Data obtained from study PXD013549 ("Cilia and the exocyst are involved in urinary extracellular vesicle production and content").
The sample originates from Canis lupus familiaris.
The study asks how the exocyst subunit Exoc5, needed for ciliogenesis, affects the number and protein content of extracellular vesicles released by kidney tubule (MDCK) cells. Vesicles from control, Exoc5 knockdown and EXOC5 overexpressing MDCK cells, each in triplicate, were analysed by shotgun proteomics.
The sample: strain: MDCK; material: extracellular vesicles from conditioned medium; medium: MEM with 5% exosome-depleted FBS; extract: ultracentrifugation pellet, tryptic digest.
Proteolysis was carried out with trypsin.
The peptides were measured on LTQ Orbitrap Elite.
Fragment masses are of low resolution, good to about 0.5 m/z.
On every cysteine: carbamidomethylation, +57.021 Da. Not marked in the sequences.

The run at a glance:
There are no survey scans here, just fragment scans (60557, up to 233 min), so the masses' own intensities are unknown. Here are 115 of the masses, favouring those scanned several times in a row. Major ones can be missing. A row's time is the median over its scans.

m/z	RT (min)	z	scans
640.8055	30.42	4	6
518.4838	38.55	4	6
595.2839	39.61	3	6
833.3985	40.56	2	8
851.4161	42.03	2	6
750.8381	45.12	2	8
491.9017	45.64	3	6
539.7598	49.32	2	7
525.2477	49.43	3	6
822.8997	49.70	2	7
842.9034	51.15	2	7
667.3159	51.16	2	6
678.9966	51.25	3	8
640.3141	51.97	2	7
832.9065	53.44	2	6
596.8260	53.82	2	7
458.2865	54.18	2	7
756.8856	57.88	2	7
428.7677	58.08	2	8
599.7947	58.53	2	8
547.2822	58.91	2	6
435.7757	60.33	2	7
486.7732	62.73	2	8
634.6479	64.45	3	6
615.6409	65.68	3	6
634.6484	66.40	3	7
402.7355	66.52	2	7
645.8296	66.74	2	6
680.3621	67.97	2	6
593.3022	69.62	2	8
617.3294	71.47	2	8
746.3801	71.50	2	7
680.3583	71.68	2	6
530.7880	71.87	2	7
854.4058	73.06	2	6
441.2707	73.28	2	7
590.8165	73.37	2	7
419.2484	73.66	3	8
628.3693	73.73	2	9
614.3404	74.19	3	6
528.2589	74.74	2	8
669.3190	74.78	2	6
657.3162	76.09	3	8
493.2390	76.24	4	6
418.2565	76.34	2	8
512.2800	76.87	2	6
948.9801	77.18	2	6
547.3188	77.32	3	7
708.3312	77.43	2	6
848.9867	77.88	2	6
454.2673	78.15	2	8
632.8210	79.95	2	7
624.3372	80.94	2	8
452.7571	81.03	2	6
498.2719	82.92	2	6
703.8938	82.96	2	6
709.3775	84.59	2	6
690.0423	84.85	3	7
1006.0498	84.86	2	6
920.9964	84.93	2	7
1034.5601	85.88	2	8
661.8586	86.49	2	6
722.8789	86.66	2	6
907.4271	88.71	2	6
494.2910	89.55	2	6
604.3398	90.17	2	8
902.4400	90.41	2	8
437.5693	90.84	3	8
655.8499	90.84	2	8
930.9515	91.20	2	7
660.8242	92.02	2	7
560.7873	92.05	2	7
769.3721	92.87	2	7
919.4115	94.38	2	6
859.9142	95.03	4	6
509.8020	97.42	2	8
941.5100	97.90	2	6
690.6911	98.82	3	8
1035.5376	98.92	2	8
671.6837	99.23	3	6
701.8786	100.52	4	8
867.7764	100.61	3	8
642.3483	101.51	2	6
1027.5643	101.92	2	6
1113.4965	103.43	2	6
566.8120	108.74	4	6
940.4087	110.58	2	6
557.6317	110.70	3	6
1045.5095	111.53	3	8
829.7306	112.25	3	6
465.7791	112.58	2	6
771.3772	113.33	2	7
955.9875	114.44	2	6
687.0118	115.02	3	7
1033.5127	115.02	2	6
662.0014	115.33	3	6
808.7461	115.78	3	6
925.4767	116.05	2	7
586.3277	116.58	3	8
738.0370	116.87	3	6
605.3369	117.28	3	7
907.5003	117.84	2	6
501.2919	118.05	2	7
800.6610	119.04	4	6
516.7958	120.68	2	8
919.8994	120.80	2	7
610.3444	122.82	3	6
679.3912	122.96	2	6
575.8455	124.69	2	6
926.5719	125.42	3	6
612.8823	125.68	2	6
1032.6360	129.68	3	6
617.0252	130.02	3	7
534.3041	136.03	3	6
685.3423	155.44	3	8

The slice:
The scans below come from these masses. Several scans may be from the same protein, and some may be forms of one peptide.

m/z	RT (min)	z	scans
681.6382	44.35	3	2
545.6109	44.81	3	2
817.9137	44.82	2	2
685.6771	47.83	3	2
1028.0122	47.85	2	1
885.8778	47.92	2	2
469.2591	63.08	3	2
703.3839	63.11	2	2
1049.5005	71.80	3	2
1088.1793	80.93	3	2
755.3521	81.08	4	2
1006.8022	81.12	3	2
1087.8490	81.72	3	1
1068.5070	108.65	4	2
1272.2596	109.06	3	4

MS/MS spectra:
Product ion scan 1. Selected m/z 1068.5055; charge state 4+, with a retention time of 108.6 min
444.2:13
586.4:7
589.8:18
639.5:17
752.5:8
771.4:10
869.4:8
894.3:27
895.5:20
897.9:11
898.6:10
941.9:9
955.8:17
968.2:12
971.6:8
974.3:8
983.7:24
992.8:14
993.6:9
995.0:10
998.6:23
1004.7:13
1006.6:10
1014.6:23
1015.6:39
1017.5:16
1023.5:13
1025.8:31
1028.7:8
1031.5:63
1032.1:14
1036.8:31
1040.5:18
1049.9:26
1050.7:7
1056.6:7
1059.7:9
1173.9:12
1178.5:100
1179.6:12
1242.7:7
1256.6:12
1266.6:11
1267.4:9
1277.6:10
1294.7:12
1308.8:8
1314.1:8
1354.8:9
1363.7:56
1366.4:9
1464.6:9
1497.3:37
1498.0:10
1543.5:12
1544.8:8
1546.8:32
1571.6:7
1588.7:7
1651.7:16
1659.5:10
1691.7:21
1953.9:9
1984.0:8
Fragment annotation:
| m/z | ion |
|---|---|
| 968.2 | y8 |
| 1178.5 | y10 +PL |
| 589.8 | y10²⁺ |
| 1277.6 | y11 +V |
| 639.5 | y11²⁺ |
| 1544.8 | y14 +PAV |
| 898.6 | b8 |
| 771.4 | b15²⁺ |
| 1256.6 | b24²⁺ |
| 1314.1 | b25²⁺ +D |
| 1363.7 | b26²⁺ +V |
| 941.9 | b27³⁺ +P |
| 1497.3 | b29²⁺ +AV |
| 998.6 | b29³⁺ |
| 1546.8 | b30²⁺ +V |
| 1031.5 | b30³⁺ |
| 1651.7 | b32²⁺ +PL |
| 1173.9 | b34³⁺ +SE |
| 1266.6 | b36³⁺ +YD |
| 1984.0 | b38²⁺ +AV |
| 1691.7 | b17-H2O |
| 1017.5 | b20-H2O²⁺ |
| 1354.8 | b26-H2O²⁺ |
| 1179.6 | y10 13C |
Candidates, best first:
1) RSDGKPEQTAVEDAGPAEVNEEDSDVPAVVPLSEYDAVER isolated at M+1 (probable, 90%)

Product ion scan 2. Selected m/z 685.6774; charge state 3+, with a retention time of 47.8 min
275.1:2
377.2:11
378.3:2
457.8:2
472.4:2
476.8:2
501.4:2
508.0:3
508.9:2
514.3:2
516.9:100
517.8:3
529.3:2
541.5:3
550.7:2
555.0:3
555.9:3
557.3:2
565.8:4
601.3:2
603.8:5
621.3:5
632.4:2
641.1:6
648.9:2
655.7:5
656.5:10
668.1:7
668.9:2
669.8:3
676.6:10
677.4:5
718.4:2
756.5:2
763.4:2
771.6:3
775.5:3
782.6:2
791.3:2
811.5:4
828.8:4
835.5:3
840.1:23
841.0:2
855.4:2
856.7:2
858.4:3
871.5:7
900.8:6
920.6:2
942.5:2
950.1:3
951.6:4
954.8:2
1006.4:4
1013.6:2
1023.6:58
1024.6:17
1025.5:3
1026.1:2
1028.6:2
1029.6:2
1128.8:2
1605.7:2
Fragment annotation:
| m/z | ion |
|---|---|
| 377.2 | y3 +TTR |
| 621.3 | y5 +ED |
| 775.5 | y7 +GP |
| 516.9 | y9²⁺ +TR |
| 771.6 | y14²⁺ |
| 811.5 | b7 |
| 1023.6 | b9 +PD |
| 641.1 | b11²⁺ +TR |
| 782.6 | b14²⁺ +GPE |
| 840.1 | b15²⁺ +D |
| 378.3 | y3 13C |
| 1024.6 | b9 13C |
Candidates, best first:
1) VREESPLPDTRGPEDTTR (secure, 99%)

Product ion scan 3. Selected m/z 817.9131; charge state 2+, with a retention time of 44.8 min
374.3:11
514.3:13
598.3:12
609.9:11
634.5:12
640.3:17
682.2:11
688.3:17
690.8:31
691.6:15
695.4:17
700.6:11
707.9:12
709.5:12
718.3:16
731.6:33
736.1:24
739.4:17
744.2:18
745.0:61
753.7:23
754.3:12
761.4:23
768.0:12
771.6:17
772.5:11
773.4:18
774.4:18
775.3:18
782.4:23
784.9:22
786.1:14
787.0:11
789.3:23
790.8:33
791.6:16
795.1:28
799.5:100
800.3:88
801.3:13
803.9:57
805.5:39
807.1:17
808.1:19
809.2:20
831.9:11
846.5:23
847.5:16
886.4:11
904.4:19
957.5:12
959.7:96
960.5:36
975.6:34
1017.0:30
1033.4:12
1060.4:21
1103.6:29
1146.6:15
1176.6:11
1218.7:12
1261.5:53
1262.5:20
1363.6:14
Fragment annotation:
| m/z | ion |
|---|---|
| 374.3 | y3 +KVK |
| 731.6 | y6 +ELD |
| 846.5 | y7 +D |
| 975.6 | y8 +E |
| 1103.6 | y9 +K |
| 1218.7 | y10 +D |
| 609.9 | y10²⁺ |
| 789.3 | b7 |
| 904.4 | b8 +D |
| 1033.4 | b9 +E |
| 1146.6 | b10 +L |
| 1261.5 | b11 +D |
| 745.0 | b13²⁺ +KV |
| 957.5 | y8-H2O |
| 514.3 | b5-H2O |
| 771.6 | b7-H2O |
| 886.4 | b8-H2O |
| 761.4 | y13²⁺ or a7 |
| 809.2 | precursor-H2O²⁺ |
| 772.5 | b7-H2O 13C |
| 1262.5 | b11 13C |
Candidates, best first:
1) LSESDKEDELDKVK (secure, 99%)

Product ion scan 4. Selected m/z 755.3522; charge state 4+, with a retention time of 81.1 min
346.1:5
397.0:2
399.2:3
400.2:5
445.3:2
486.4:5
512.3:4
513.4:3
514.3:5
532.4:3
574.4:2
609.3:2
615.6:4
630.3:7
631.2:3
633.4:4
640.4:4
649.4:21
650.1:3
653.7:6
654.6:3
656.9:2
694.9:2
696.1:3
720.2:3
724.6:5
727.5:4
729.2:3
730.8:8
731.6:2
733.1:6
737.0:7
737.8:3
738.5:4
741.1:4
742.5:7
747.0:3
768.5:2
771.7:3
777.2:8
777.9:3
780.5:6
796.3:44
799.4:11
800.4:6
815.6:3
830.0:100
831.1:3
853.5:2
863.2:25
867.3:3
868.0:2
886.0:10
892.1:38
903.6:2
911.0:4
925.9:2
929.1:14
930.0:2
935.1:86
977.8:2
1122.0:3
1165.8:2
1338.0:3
Fragment annotation:
| m/z | ion |
|---|---|
| 830.0 | y24³⁺ |
| 863.2 | y25³⁺ +V |
| 892.1 | y26³⁺ +S |
| 935.1 | y27³⁺ +E |
| 346.1 | b3 +SEE |
| 633.4 | b6 +SVT |
| 780.5 | b16²⁺ |
| 929.1 | b19²⁺ +AEP |
| 514.3 | b5-H2O |
| 796.3 | y23³⁺ or b24³⁺ |
| 886.0 | y26-H2O³⁺ or b26-NH3³⁺ |
Candidates, best first:
1) SEESVTGSGVEHSASDAEPGKEESWVSIK (secure, 99%)

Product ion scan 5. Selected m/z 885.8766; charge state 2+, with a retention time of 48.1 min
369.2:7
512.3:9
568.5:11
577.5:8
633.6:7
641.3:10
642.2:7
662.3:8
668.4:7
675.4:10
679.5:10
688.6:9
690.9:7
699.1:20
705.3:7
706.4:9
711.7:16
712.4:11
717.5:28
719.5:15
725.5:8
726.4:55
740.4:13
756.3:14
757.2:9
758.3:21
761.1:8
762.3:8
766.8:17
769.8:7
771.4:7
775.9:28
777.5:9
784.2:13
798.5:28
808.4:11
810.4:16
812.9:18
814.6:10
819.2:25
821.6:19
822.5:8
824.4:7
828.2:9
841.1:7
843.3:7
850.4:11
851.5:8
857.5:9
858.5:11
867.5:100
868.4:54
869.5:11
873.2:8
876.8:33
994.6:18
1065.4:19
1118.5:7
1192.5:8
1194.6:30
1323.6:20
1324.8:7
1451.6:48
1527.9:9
Fragment annotation:
| m/z | ion |
|---|---|
| 577.5 | y6 |
| 706.4 | y7 +E |
| 777.5 | y8 +A |
| 857.5 | y17²⁺ |
| 808.4 | b8 |
| 994.6 | b10 +GE |
| 1065.4 | b11 +A |
| 1194.6 | b12 +E |
| 1323.6 | b13 +E |
| 690.9 | b14²⁺ +G |
| 1451.6 | b15 +A |
| 726.4 | b15²⁺ |
| 775.9 | b16²⁺ +V |
| 675.4 | b7-H2O |
| 876.8 | precursor-H2O²⁺ |
| 1324.8 | b13 13C |
Candidates, best first:
1) GIADAHQDGEAEEGAVSD (secure, 99%)

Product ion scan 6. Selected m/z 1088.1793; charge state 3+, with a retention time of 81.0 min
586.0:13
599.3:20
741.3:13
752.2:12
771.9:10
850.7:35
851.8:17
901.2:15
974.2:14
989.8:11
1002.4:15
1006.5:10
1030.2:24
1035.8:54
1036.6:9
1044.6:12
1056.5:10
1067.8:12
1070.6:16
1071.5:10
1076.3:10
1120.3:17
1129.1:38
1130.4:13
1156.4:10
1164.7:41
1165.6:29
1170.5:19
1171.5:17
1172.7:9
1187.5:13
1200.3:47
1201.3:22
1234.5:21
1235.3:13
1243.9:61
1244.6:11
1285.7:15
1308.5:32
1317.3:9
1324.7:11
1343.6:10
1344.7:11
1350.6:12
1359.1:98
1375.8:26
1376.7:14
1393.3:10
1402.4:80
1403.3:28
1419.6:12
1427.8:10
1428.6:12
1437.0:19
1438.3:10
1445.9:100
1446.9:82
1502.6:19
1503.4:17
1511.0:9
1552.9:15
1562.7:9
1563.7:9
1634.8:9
Fragment annotation:
| m/z | ion |
|---|---|
| 599.3 | y5 |
| 1170.5 | y10 |
| 586.0 | y10²⁺ |
| 1285.7 | y11 +N[+0.9840] |
| 1129.1 | y20²⁺ |
| 1164.7 | y21²⁺ +A |
| 1200.3 | y22²⁺ +A |
| 1243.9 | y23²⁺ +S |
| 1308.5 | y24²⁺ +E |
| 1402.4 | y26²⁺ +ST |
| 1502.6 | y28²⁺ +LS |
| 1552.9 | y29²⁺ +T |
| 1035.8 | y29³⁺ |
| 1006.5 | b11 |
| 989.8 | b20²⁺ |
| 1445.9 | y27²⁺ or b28²⁺ |
| 1171.5 | y10 13C |
Candidates, best first:
1) SATLSSTESAASELQEEAKGN[+0.9840]GEEQKPEEPK (favoured, 80%)

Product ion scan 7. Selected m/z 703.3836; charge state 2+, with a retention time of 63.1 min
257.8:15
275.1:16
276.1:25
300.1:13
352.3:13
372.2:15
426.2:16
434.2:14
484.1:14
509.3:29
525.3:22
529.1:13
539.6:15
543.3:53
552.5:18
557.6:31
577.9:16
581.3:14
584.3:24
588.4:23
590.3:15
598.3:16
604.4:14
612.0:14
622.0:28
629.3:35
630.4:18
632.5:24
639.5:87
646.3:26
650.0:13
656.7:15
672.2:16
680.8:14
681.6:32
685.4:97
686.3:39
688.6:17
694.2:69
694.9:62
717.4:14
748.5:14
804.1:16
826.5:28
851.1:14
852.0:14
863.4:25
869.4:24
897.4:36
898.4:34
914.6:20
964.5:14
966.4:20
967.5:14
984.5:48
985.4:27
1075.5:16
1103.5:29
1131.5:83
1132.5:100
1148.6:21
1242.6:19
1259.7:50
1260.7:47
Fragment annotation:
| m/z | ion |
|---|---|
| 275.1 | y2 +KK |
| 509.3 | y4 +SF |
| 863.4 | y7 +PWA |
| 964.5 | y8 +T |
| 543.3 | b5 |
| 826.5 | b7 +PW |
| 897.4 | b8 +A |
| 984.5 | b9 +S |
| 1131.5 | b10 +F |
| 1259.7 | b11 +K |
| 525.3 | b5-H2O |
| 966.4 | b9-H2O |
| 1242.6 | b11-NH3 |
| 869.4 | a8 |
| 1103.5 | a10 or y10-NH3 |
| 694.2 | precursor-H2O²⁺ |
| 967.5 | b9-H2O 13C |
| 985.4 | b9 13C |
| 1260.7 | b11 13C |
Candidates, best first:
1) REGVTPWASFKK (secure, 99%)

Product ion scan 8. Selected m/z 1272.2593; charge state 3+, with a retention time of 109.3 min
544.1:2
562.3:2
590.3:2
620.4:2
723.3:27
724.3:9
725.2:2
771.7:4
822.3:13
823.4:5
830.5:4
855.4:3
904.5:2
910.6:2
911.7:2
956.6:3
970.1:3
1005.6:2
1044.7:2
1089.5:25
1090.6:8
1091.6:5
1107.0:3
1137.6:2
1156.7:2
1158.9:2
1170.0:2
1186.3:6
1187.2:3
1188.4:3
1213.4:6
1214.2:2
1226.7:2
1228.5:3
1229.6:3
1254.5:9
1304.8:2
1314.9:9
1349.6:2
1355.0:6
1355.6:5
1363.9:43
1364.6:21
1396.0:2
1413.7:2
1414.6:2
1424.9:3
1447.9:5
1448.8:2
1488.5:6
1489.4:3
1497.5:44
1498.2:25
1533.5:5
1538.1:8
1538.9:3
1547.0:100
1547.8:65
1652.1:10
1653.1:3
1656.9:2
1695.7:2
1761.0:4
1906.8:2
Fragment annotation:
| m/z | ion |
|---|---|
| 723.3 | y6 |
| 822.3 | y7 +V |
| 1089.5 | y10 +PAV |
| 544.1 | b5 |
| 1413.7 | b13 |
| 855.4 | b17²⁺ |
| 1363.9 | b26²⁺ |
| 1447.9 | b28²⁺ +PA |
| 1497.5 | b29²⁺ +V |
| 1547.0 | b30²⁺ +V |
| 1652.1 | b32²⁺ +PL |
| 1314.9 | y25-H2O²⁺ |
| 724.3 | y6 13C |
| 823.4 | y7 13C |
| 1090.6 | y10 13C |
| 1414.6 | b13 13C |
Candidates, best first:
1) RSDGKPEQTAVEDAGPAEVNEEDSDVPAVVPLSEYD (probable, 90%)

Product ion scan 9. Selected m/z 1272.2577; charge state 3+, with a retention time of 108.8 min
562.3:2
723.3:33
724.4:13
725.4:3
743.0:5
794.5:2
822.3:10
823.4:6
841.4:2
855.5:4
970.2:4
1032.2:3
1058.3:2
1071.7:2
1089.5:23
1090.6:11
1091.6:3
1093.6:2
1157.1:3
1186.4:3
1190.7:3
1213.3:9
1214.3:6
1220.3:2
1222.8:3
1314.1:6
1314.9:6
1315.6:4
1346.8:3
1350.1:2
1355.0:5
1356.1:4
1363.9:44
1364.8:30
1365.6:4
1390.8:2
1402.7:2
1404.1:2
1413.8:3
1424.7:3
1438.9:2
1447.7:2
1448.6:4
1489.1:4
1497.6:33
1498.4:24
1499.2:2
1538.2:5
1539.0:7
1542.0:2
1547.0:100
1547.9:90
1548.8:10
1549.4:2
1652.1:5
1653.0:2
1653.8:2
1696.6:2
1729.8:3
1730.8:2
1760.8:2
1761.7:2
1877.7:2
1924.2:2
The same precursor as scan 8. Shared peaks include scan 8's b17²⁺, b26²⁺, b28²⁺, b29²⁺, b30²⁺, y6, y7 and y10.
Fragment annotation:
| m/z | ion |
|---|---|
| 723.3 | y6 |
| 822.3 | y7 +V |
| 1089.5 | y10 +PAV |
| 1413.8 | b13 |
| 743.0 | b14²⁺ +A |
| 855.5 | b17²⁺ +GPA |
| 1213.3 | b23²⁺ |
| 1314.1 | b25²⁺ +SD |
| 1363.9 | b26²⁺ +V |
| 1447.7 | b28²⁺ +PA |
| 1497.6 | b29²⁺ +V |
| 1547.0 | b30²⁺ +V |
| 724.4 | y6 13C |
| 823.4 | y7 13C |
| 1090.6 | y10 13C |
Candidates, best first:
1) RSDGKPEQTAVEDAGPAEVNEEDSDVPAVVPLSEYD (probable, 90%)

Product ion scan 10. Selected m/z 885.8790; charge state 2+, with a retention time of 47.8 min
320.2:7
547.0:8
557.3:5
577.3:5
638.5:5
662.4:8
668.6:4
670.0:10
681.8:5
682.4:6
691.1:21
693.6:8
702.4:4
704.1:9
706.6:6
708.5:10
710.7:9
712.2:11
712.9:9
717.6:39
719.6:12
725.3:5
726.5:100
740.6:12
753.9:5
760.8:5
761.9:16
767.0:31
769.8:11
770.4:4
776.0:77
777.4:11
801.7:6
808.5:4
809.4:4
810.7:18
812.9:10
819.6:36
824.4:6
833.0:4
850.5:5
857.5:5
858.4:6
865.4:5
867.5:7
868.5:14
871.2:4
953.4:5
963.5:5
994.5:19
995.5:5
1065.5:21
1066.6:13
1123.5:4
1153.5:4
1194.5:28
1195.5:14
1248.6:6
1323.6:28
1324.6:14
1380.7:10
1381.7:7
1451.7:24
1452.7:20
The same precursor as scan 5 and at about the same time. The peaks in common include scan 5's b13, b14²⁺, b15, b15²⁺, b16²⁺, y6, y8 and y17²⁺.
Fragment annotation:
| m/z | ion |
|---|---|
| 320.2 | y3 +VSD |
| 577.3 | y6 +EGA |
| 777.4 | y8 +AE |
| 963.5 | y10 +GE |
| 857.5 | y17²⁺ |
| 693.6 | b7 |
| 808.5 | b8 +D |
| 865.4 | b9 +G |
| 994.5 | b10 +E |
| 1065.5 | b11 +A |
| 1194.5 | b12 +E |
| 1323.6 | b13 +E |
| 1380.7 | b14 +G |
| 691.1 | b14²⁺ |
| 1451.7 | b15 +A |
| 726.5 | b15²⁺ |
| 776.0 | b16²⁺ +V |
| 819.6 | b17²⁺ +S |
| 767.0 | b16-H2O²⁺ |
| 995.5 | b10 13C |
| 1066.6 | b11 13C |
| 1195.5 | b12 13C |
| 1324.6 | b13 13C |
| 1381.7 | b14 13C |
| 1452.7 | b15 13C |
Candidates, best first:
1) GIADAHQDGEAEEGAVSD (secure, 99%)

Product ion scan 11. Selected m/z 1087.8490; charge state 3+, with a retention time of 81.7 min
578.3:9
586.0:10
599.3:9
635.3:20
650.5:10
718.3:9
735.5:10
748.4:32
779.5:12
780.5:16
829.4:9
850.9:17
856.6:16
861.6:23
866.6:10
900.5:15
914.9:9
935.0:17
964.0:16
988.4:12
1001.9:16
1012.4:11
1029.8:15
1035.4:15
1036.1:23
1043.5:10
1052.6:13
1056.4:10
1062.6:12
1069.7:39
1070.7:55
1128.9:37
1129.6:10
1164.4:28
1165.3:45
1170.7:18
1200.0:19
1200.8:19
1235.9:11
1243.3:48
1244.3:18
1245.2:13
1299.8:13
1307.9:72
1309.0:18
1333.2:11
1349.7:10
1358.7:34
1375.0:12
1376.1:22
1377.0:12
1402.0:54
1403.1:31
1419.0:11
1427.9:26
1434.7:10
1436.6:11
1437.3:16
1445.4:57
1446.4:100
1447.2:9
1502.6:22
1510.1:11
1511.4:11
Fragment annotation:
| m/z | ion |
|---|---|
| 599.3 | y5 |
| 1170.7 | y10 |
| 586.0 | y10²⁺ |
| 735.5 | y13²⁺ +KGN |
| 1128.9 | y20²⁺ |
| 1164.4 | y21²⁺ +A |
| 1200.0 | y22²⁺ +A |
| 1243.3 | y23²⁺ +S |
| 1307.9 | y24²⁺ +E |
| 1402.0 | y26²⁺ +ST |
| 935.0 | y26³⁺ |
| 1035.4 | y29³⁺ +TLS |
| 861.6 | b17²⁺ |
| 1510.1 | b29²⁺ |
| 988.4 | b11-H2O |
| 1445.4 | y27²⁺ or b28²⁺ |
Candidates, best first:
1) SATLSSTESAASELQEEAKGNGEEQKPEEPK (probable, 90%)

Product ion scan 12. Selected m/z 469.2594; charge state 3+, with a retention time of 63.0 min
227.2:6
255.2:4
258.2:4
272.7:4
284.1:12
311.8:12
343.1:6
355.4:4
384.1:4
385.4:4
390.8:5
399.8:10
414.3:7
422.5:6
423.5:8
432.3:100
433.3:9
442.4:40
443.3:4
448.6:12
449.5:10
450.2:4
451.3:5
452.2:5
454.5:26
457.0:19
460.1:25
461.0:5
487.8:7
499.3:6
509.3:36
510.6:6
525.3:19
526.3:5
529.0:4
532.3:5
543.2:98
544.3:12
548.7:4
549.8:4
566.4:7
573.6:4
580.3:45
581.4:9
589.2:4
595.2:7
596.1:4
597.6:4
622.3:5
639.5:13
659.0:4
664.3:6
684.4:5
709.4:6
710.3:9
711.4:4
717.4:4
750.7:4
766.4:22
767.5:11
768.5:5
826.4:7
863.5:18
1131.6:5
Same neutral mass as scan 7, at another charge and at about the same time. The peaks in common include scan 7's b5, b7, b10, y4 and y7.
Fragment annotation:
| m/z | ion |
|---|---|
| 509.3 | y4 |
| 255.2 | y4²⁺ |
| 580.3 | y5 +A |
| 766.4 | y6 +W |
| 863.5 | y7 +P |
| 432.3 | y7²⁺ |
| 532.3 | y9²⁺ +VT |
| 343.1 | b3 +REG |
| 442.4 | b4 +V |
| 543.2 | b5 +T |
| 826.4 | b7 +PW |
| 1131.6 | b10 +ASF |
| 566.4 | b10²⁺ |
| 525.3 | b5-H2O |
| 311.8 | b6-H2O²⁺ |
| 443.3 | b4 13C |
| 544.3 | b5 13C |
| 581.4 | y5 13C |
| 767.5 | y6 13C |
Candidates, best first:
1) REGVTPWASFKK (secure, 99%)

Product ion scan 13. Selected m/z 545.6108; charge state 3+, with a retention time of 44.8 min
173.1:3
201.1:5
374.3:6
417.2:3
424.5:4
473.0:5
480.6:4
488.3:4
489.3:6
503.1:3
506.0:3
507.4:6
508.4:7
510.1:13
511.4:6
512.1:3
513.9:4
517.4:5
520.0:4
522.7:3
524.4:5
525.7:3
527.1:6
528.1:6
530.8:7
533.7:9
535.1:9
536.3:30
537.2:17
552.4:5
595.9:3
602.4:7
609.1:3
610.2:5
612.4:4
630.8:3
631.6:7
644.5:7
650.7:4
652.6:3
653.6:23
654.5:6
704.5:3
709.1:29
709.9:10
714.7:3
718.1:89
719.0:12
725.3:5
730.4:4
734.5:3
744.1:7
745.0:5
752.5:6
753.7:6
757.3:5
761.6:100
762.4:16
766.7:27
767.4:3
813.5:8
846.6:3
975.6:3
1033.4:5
The same neutral mass as scan 3, in a different charge state and at about the same time. Shared peaks include scan 3's b9, y3, y7 and y8.
Fragment annotation:
| m/z | ion |
|---|---|
| 374.3 | y3 +KVK |
| 489.3 | y4 +D |
| 602.4 | y5 +L |
| 846.6 | y7 +DE |
| 975.6 | y8 +E |
| 488.3 | y8²⁺ |
| 552.4 | y9²⁺ +K |
| 653.6 | y11²⁺ +SD |
| 718.1 | y12²⁺ +E |
| 761.6 | y13²⁺ +S |
| 201.1 | b2 +LS |
| 417.2 | b4 +ES |
| 1033.4 | b9 |
| 517.4 | b9²⁺ |
| 709.1 | y12-H2O²⁺ |
| 173.1 | a2 |
Candidates, best first:
1) LSESDKEDELDKVK (secure, 99%)

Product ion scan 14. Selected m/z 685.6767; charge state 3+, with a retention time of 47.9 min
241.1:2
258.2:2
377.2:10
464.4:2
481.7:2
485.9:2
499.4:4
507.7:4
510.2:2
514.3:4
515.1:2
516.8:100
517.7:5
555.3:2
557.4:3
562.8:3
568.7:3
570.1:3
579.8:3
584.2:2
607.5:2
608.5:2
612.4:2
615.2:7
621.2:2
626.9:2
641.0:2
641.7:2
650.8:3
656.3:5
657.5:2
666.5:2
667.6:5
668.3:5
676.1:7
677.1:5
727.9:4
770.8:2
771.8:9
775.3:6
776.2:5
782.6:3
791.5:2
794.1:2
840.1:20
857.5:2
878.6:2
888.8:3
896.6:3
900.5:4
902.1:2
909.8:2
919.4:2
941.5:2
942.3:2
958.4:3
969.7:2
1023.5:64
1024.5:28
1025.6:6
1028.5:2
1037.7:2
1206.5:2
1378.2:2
Same precursor as scan 2 and at about the same time. Recurring here: that scan's b9, b11²⁺, b14²⁺, b15²⁺, y3, y7, y9²⁺ and y14²⁺.
Fragment annotation:
| m/z | ion |
|---|---|
| 377.2 | y3 +TTR |
| 775.3 | y7 |
| 516.8 | y9²⁺ +TR |
| 727.9 | y13²⁺ |
| 771.8 | y14²⁺ +S |
| 900.5 | y16²⁺ +EE |
| 514.3 | b4 |
| 1023.5 | b9 |
| 562.8 | b10²⁺ +T |
| 641.0 | b11²⁺ +R |
| 782.6 | b14²⁺ +GPE |
| 840.1 | b15²⁺ +D |
| 1024.5 | b9 13C |
Candidates, best first:
1) VREESPLPDTRGPEDTTR (secure, 99%)

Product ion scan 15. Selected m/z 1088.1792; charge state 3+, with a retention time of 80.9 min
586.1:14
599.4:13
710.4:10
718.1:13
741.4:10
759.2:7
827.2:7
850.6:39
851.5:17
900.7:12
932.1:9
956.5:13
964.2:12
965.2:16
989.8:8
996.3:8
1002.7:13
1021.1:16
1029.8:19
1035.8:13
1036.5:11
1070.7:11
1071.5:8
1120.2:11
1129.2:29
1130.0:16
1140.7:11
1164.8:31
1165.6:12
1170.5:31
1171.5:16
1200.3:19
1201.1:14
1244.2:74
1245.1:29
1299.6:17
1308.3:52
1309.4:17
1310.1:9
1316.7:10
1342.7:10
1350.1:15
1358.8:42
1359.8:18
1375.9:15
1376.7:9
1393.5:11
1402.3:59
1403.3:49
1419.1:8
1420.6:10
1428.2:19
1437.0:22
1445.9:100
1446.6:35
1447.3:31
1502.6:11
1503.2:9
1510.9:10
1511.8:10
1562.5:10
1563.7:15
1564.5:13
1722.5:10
Compared with scan 11, this peptide measures about 0.99 Da heavier. Shared peaks include scan 11's y5, y10, y20²⁺, y21²⁺, y22²⁺, y24²⁺, y26²⁺ and y29³⁺.
Fragment annotation:
| m/z | ion |
|---|---|
| 599.4 | y5 |
| 1170.5 | y10 |
| 1342.7 | y12 +GN[+0.9840] |
| 900.7 | y16²⁺ |
| 1021.1 | y18²⁺ +LQ |
| 1129.2 | y20²⁺ +SE |
| 1164.8 | y21²⁺ +A |
| 1200.3 | y22²⁺ +A |
| 1308.3 | y24²⁺ +ES |
| 1358.8 | y25²⁺ +T |
| 1402.3 | y26²⁺ +S |
| 1502.6 | y28²⁺ +LS |
| 1035.8 | y29³⁺ +T |
| 989.8 | b20²⁺ |
| 710.4 | y6-NH3 |
| 827.2 | y15-H2O²⁺ |
| 759.2 | b8-H2O |
| 1445.9 | y27²⁺ or b28²⁺ |
| 1171.5 | y10 13C |
Candidates, best first:
1) SATLSSTESAASELQEEAKGN[+0.9840]GEEQKPEEPK (probable, 85%)

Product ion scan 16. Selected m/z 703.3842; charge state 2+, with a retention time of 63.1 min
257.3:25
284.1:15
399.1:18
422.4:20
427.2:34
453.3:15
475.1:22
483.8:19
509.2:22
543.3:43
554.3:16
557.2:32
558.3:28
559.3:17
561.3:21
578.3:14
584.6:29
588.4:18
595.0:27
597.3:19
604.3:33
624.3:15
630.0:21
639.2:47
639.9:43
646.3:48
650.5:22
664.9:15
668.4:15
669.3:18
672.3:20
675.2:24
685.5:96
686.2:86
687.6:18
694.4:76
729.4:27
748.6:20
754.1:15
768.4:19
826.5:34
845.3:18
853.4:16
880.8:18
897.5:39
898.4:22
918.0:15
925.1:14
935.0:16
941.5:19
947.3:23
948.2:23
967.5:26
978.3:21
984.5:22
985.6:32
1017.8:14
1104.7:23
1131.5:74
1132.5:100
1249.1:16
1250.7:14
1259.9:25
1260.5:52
The same precursor as scan 7 and at about the same time. The peaks in common include that scan's b5, b7, b8, b9, b10, b11 and y4.
Fragment annotation:
| m/z | ion |
|---|---|
| 422.4 | y3 +FKK |
| 509.2 | y4 +S |
| 543.3 | b5 |
| 826.5 | b7 +PW |
| 897.5 | b8 +A |
| 984.5 | b9 +S |
| 1131.5 | b10 +F |
| 1259.9 | b11 +K |
| 257.3 | y2-H2O |
| 967.5 | b9-NH3 |
| 694.4 | precursor-H2O²⁺ |
| 898.4 | b8 13C |
Candidates, best first:
1) REGVTPWASFKK (secure, 99%)

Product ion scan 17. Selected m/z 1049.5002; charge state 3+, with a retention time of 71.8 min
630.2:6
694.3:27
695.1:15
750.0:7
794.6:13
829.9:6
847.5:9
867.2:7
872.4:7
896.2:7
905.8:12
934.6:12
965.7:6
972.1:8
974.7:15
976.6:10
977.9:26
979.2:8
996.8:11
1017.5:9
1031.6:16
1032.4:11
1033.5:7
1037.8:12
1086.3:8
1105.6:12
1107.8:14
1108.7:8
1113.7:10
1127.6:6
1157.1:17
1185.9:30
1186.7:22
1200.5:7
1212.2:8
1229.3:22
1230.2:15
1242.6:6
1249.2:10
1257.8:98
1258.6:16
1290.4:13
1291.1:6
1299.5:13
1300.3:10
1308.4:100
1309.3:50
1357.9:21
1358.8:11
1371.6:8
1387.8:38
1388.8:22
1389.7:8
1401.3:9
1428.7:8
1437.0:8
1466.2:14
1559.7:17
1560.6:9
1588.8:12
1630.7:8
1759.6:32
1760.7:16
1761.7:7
Fragment annotation:
| m/z | ion |
|---|---|
| 847.5 | y7 |
| 976.6 | y8 +E |
| 1105.6 | y9 +E |
| 1387.8 | y12 +PGK |
| 794.6 | y14²⁺ +AE |
| 974.7 | y18²⁺ |
| 1107.8 | y20²⁺ +EH |
| 1157.1 | y21²⁺ +V |
| 1185.9 | y22²⁺ +G |
| 1229.3 | y23²⁺ +S |
| 1257.8 | y24²⁺ +G |
| 1308.4 | y25²⁺ +T |
| 1357.9 | y26²⁺ +V |
| 905.8 | y26³⁺ |
| 1401.3 | y27²⁺ +S |
| 934.6 | y27³⁺ |
| 1466.2 | y28²⁺ +E |
| 1559.7 | b16 |
| 1630.7 | b17 +A |
| 1759.6 | b18 +E |
| 1086.3 | b22²⁺ |
| 1437.0 | b28²⁺ |
| 965.7 | y18-H2O²⁺ |
| 1388.8 | y12 13C |
| 1560.6 | b16 13C |
| 1760.7 | b18 13C |
Candidates, best first:
1) SEESVTGSGVEHSASDAEPGKEESWVSIKK (secure, 99%)

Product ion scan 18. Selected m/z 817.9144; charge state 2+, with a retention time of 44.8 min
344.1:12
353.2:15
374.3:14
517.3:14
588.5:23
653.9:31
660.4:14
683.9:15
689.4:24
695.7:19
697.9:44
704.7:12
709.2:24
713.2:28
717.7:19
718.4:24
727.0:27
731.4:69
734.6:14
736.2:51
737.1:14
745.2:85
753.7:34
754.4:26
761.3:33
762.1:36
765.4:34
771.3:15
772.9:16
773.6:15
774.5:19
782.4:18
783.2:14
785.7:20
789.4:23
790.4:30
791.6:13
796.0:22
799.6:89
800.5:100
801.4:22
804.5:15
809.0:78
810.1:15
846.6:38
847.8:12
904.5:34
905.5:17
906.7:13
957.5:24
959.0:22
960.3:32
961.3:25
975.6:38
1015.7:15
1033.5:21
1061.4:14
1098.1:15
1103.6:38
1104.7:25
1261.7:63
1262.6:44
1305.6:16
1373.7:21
The same precursor as scan 3 and at about the same time. Shared peaks include that scan's b9, b11, b13²⁺, y3, y6, y7, y8 and y9.
Fragment annotation:
| m/z | ion |
|---|---|
| 374.3 | y3 +KVK |
| 731.4 | y6 +ELD |
| 846.6 | y7 +D |
| 975.6 | y8 +E |
| 1103.6 | y9 +K |
| 1305.6 | y11 +SD |
| 761.3 | y13²⁺ +SE |
| 660.4 | b6 |
| 789.4 | b7 +E |
| 904.5 | b8 +D |
| 1033.5 | b9 +E |
| 517.3 | b9²⁺ |
| 1261.7 | b11 +LD |
| 745.2 | b13²⁺ +KV |
| 809.0 | precursor-H2O²⁺ |
| 847.8 | y7 13C |
| 905.5 | b8 13C |
| 1104.7 | y9 13C |
| 1262.6 | b11 13C |
Candidates, best first:
1) LSESDKEDELDKVK (secure, 99%)

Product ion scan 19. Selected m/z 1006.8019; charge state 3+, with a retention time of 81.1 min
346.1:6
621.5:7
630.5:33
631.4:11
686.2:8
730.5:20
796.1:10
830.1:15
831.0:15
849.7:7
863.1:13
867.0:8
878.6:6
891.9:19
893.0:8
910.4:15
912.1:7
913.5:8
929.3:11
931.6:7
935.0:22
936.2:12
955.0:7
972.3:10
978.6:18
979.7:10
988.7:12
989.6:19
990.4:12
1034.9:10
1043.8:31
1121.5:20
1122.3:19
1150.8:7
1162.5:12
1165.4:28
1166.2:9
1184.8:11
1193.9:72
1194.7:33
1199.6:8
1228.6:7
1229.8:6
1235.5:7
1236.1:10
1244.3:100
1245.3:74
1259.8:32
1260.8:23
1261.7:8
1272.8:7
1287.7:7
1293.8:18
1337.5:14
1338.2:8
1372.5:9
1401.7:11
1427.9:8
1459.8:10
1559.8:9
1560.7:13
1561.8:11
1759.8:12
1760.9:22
Same neutral mass as scan 4, in a different charge state and at about the same time. The peaks in common include scan 4's b3, y25³⁺ and y27³⁺.
Fragment annotation:
| m/z | ion |
|---|---|
| 1162.5 | y10 |
| 1259.8 | y11 +P |
| 630.5 | y11²⁺ |
| 1459.8 | y13 +AE |
| 730.5 | y13²⁺ |
| 867.0 | y16²⁺ +ASD |
| 910.4 | y17²⁺ +S |
| 1043.8 | y19²⁺ +EH |
| 1121.5 | y21²⁺ +GV |
| 1165.4 | y22²⁺ +S |
| 796.1 | y23³⁺ +G |
| 1244.3 | y24²⁺ +T |
| 1293.8 | y25²⁺ +V |
| 863.1 | y25³⁺ |
| 1337.5 | y26²⁺ +S |
| 1401.7 | y27²⁺ +E |
| 935.0 | y27³⁺ |
| 346.1 | b3 +SEE |
| 1199.6 | b12 |
| 1559.8 | b16 |
| 1759.8 | b18 +AE |
| 1150.8 | b23²⁺ |
| 1427.9 | b28-H2O²⁺ |
| 891.9 | y26³⁺ or b26³⁺ |
| 1193.9 | y23²⁺ or b24²⁺ |
| 1260.8 | y11 13C |
Candidates, best first:
1) SEESVTGSGVEHSASDAEPGKEESWVSIK (secure, 99%)

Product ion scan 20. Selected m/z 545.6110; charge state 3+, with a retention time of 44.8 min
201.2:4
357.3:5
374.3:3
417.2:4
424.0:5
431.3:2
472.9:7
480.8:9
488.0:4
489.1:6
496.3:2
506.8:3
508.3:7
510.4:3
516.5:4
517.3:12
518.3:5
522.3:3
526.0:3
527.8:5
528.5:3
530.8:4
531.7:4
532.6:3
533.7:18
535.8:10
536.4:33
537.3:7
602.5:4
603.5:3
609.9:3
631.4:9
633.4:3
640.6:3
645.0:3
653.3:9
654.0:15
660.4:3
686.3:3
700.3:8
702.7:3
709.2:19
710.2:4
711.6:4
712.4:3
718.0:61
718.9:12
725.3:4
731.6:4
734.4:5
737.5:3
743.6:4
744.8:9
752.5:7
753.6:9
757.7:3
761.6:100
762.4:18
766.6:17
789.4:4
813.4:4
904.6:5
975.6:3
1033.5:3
Same neutral mass as scan 3, in a different charge state and at about the same time. Recurring here: that scan's b7, b9, b13²⁺, y3, y8 and y10²⁺.
Fragment annotation:
| m/z | ion |
|---|---|
| 374.3 | y3 +KVK |
| 602.5 | y5 +LD |
| 975.6 | y8 +EDE |
| 609.9 | y10²⁺ +DK |
| 653.3 | y11²⁺ +S |
| 718.0 | y12²⁺ +E |
| 761.6 | y13²⁺ +S |
| 201.2 | b2 +LS |
| 417.2 | b4 +ES |
| 660.4 | b6 +DK |
| 789.4 | b7 +E |
| 1033.5 | b9 +DE |
| 517.3 | b9²⁺ |
| 631.4 | b11²⁺ +LD |
| 744.8 | b13²⁺ +KV |
| 709.2 | y12-H2O²⁺ or y12-NH3²⁺ |
Candidates, best first:
1) LSESDKEDELDKVK (secure, 99%)

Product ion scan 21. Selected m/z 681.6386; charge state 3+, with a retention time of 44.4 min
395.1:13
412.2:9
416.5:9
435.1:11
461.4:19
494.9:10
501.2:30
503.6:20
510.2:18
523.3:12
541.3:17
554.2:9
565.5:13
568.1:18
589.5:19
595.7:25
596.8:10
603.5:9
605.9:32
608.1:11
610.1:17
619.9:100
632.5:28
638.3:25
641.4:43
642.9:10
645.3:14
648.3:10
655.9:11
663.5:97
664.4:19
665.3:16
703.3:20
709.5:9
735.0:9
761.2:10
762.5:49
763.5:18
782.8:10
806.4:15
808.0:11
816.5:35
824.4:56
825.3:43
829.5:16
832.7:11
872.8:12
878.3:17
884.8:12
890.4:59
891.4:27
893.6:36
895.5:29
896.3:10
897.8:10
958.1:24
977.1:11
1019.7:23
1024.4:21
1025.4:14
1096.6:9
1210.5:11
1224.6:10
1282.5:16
Fragment annotation:
| m/z | ion |
|---|---|
| 461.4 | y4 |
| 663.5 | y6 +SD |
| 762.5 | y7 +V |
| 890.4 | y9 +GA |
| 1019.7 | y10 +E |
| 510.2 | y10²⁺ |
| 703.3 | y14²⁺ |
| 761.2 | y15²⁺ +D |
| 893.6 | y17²⁺ +HQ |
| 619.9 | y18³⁺ +A |
| 395.1 | b4 |
| 523.3 | b5 +Q |
| 638.3 | b6 +D |
| 824.4 | b8 +GE |
| 895.5 | b9 +A |
| 1024.4 | b10 +E |
| 1210.5 | b12 +EG |
| 605.9 | b12²⁺ |
| 641.4 | b13²⁺ +A |
| 806.4 | b8-H2O |
| 878.3 | b9-NH3 |
| 664.4 | y6 13C |
| 763.5 | y7 13C |
| 891.4 | y9 13C |
| 1025.4 | b10 13C |
Candidates, best first:
1) ADAHQDGEAEEGAVSDGEKK (secure, 99%)

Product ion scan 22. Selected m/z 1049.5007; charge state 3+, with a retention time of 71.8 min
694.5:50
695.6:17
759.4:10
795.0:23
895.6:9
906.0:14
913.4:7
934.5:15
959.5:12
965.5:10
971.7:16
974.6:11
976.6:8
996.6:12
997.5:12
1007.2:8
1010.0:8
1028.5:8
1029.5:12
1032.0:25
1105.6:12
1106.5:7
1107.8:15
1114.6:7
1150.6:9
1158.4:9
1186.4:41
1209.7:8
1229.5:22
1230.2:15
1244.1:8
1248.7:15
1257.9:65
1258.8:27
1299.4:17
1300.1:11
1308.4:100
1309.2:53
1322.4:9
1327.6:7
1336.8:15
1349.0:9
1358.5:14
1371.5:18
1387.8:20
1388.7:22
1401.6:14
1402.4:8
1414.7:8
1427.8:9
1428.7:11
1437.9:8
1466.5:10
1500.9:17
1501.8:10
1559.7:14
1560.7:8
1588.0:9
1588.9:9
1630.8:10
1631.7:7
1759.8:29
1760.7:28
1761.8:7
The same precursor as scan 17 and at about the same time. Shared peaks include that scan's y9, y12, y18²⁺, y20²⁺, y23²⁺, y24²⁺, y25²⁺ and y27²⁺.
Fragment annotation:
| m/z | ion |
|---|---|
| 976.6 | y8 |
| 1105.6 | y9 +E |
| 1387.8 | y12 +PGK |
| 694.5 | y12²⁺ |
| 1588.0 | y14 +AE |
| 895.6 | y16²⁺ +SD |
| 974.6 | y18²⁺ +SA |
| 1107.8 | y20²⁺ +EH |
| 1229.5 | y23²⁺ +SGV |
| 1257.9 | y24²⁺ +G |
| 1308.4 | y25²⁺ +T |
| 1401.6 | y27²⁺ +SV |
| 1559.7 | b16 |
| 1630.8 | b17 +A |
| 1759.8 | b18 +E |
| 1150.6 | b23²⁺ |
| 1336.8 | b26²⁺ +SWV |
| 1500.9 | b29²⁺ +SIK |
| 959.5 | y8-NH3 |
| 1327.6 | b26-H2O²⁺ |
| 1427.8 | b28-H2O²⁺ |
| 759.4 | b8-H2O or y13²⁺ |
| 1106.5 | y9 13C |
| 1560.7 | b16 13C |
| 1588.9 | y14 13C |
| 1631.7 | b17 13C |
| 1760.7 | b18 13C |
Candidates, best first:
1) SEESVTGSGVEHSASDAEPGKEESWVSIKK (secure, 99%)

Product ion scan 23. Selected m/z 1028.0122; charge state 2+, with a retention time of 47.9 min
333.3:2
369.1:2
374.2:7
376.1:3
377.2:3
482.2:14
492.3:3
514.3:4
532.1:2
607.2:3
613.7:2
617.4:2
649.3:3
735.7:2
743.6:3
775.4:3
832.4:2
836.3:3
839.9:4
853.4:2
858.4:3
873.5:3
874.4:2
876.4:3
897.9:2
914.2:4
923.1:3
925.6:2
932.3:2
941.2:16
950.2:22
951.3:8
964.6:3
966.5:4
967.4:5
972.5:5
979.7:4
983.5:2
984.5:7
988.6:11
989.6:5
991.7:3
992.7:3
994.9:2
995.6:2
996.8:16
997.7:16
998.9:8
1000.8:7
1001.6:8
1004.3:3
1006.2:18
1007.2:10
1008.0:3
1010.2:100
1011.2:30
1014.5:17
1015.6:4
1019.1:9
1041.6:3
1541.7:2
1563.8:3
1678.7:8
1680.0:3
The same neutral mass as scan 14, at another charge and at about the same time. The peaks in common include that scan's b4, y3 and y7.
Fragment annotation:
| m/z | ion |
|---|---|
| 377.2 | y3 +TTR |
| 492.3 | y4 +D |
| 775.4 | y7 +GPE |
| 1541.7 | y14 |
| 514.3 | b4 |
| 1563.8 | b14 |
| 1678.7 | b15 +D |
| 941.2 | b17²⁺ +TT |
| 1014.5 | y9-H2O |
| 1019.1 | precursor-H2O²⁺ |
Candidates, best first:
1) VREESPLPDTRGPEDTTR (probable, 90%)

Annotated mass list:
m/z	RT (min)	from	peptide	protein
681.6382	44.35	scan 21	ADAHQDGEAEEGAVSDGEKK	A kinase-anchoring proteins AKAP-5 and AKAP-12 calmodulin (CaM)-binding domain-containing protein (A0A8C0MW20)
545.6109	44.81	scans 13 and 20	LSESDKEDELDKVK	A kinase-anchoring proteins AKAP-5 and AKAP-12 calmodulin (CaM)-binding domain-containing protein (A0A8C0MW20)
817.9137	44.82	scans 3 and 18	LSESDKEDELDKVK	A kinase-anchoring proteins AKAP-5 and AKAP-12 calmodulin (CaM)-binding domain-containing protein (A0A8C0MW20)
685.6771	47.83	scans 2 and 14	VREESPLPDTRGPEDTTR	A kinase-anchoring proteins AKAP-5 and AKAP-12 calmodulin (CaM)-binding domain-containing protein (A0A8C0MW20)
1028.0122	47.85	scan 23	VREESPLPDTRGPEDTTR	A kinase-anchoring proteins AKAP-5 and AKAP-12 calmodulin (CaM)-binding domain-containing protein (A0A8C0MW20)
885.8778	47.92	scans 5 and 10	GIADAHQDGEAEEGAVSD	A kinase-anchoring proteins AKAP-5 and AKAP-12 calmodulin (CaM)-binding domain-containing protein (A0A8C0MW20)
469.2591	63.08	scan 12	REGVTPWASFKK	A kinase-anchoring proteins AKAP-5 and AKAP-12 calmodulin (CaM)-binding domain-containing protein (A0A8C0MW20)
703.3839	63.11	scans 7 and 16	REGVTPWASFKK	A kinase-anchoring proteins AKAP-5 and AKAP-12 calmodulin (CaM)-binding domain-containing protein (A0A8C0MW20)
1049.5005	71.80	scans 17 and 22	SEESVTGSGVEHSASDAEPGKEESWVSIKK	A kinase-anchoring proteins AKAP-5 and AKAP-12 calmodulin (CaM)-binding domain-containing protein (A0A8C0MW20)
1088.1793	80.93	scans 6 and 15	SATLSSTESAASELQEEAKGN[+0.9840]GEEQKPEEPK	A kinase-anchoring proteins AKAP-5 and AKAP-12 calmodulin (CaM)-binding domain-containing protein (A0A8C0MW20)
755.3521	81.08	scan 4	SEESVTGSGVEHSASDAEPGKEESWVSIK	A kinase-anchoring proteins AKAP-5 and AKAP-12 calmodulin (CaM)-binding domain-containing protein (A0A8C0MW20)
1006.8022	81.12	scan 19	SEESVTGSGVEHSASDAEPGKEESWVSIK	A kinase-anchoring proteins AKAP-5 and AKAP-12 calmodulin (CaM)-binding domain-containing protein (A0A8C0MW20)
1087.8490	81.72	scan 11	SATLSSTESAASELQEEAKGNGEEQKPEEPK	A kinase-anchoring proteins AKAP-5 and AKAP-12 calmodulin (CaM)-binding domain-containing protein (A0A8C0MW20)
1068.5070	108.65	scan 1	RSDGKPEQTAVEDAGPAEVNEEDSDVPAVVPLSEYDAVER isolated at M+1	A kinase-anchoring proteins AKAP-5 and AKAP-12 calmodulin (CaM)-binding domain-containing protein (A0A8C0MW20)
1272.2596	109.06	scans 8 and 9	RSDGKPEQTAVEDAGPAEVNEEDSDVPAVVPLSEYD	A kinase-anchoring proteins AKAP-5 and AKAP-12 calmodulin (CaM)-binding domain-containing protein (A0A8C0MW20)

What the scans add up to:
- Scans 1, 2, 3, 4, 5, 7, 8, 9, 10, 11, 12, 13, 14, 15, 16, 17, 18, 19, 20, 21, 22 and 23: 10 peptides of A kinase-anchoring proteins AKAP-5 and AKAP-12 calmodulin (CaM)-binding domain-containing protein (A0A8C0MW20). These scans cover residues 553-586, 597-641, 751-780, 789-828 and 1019-1036 of its 1760 residues. Scan 6 may belong here too.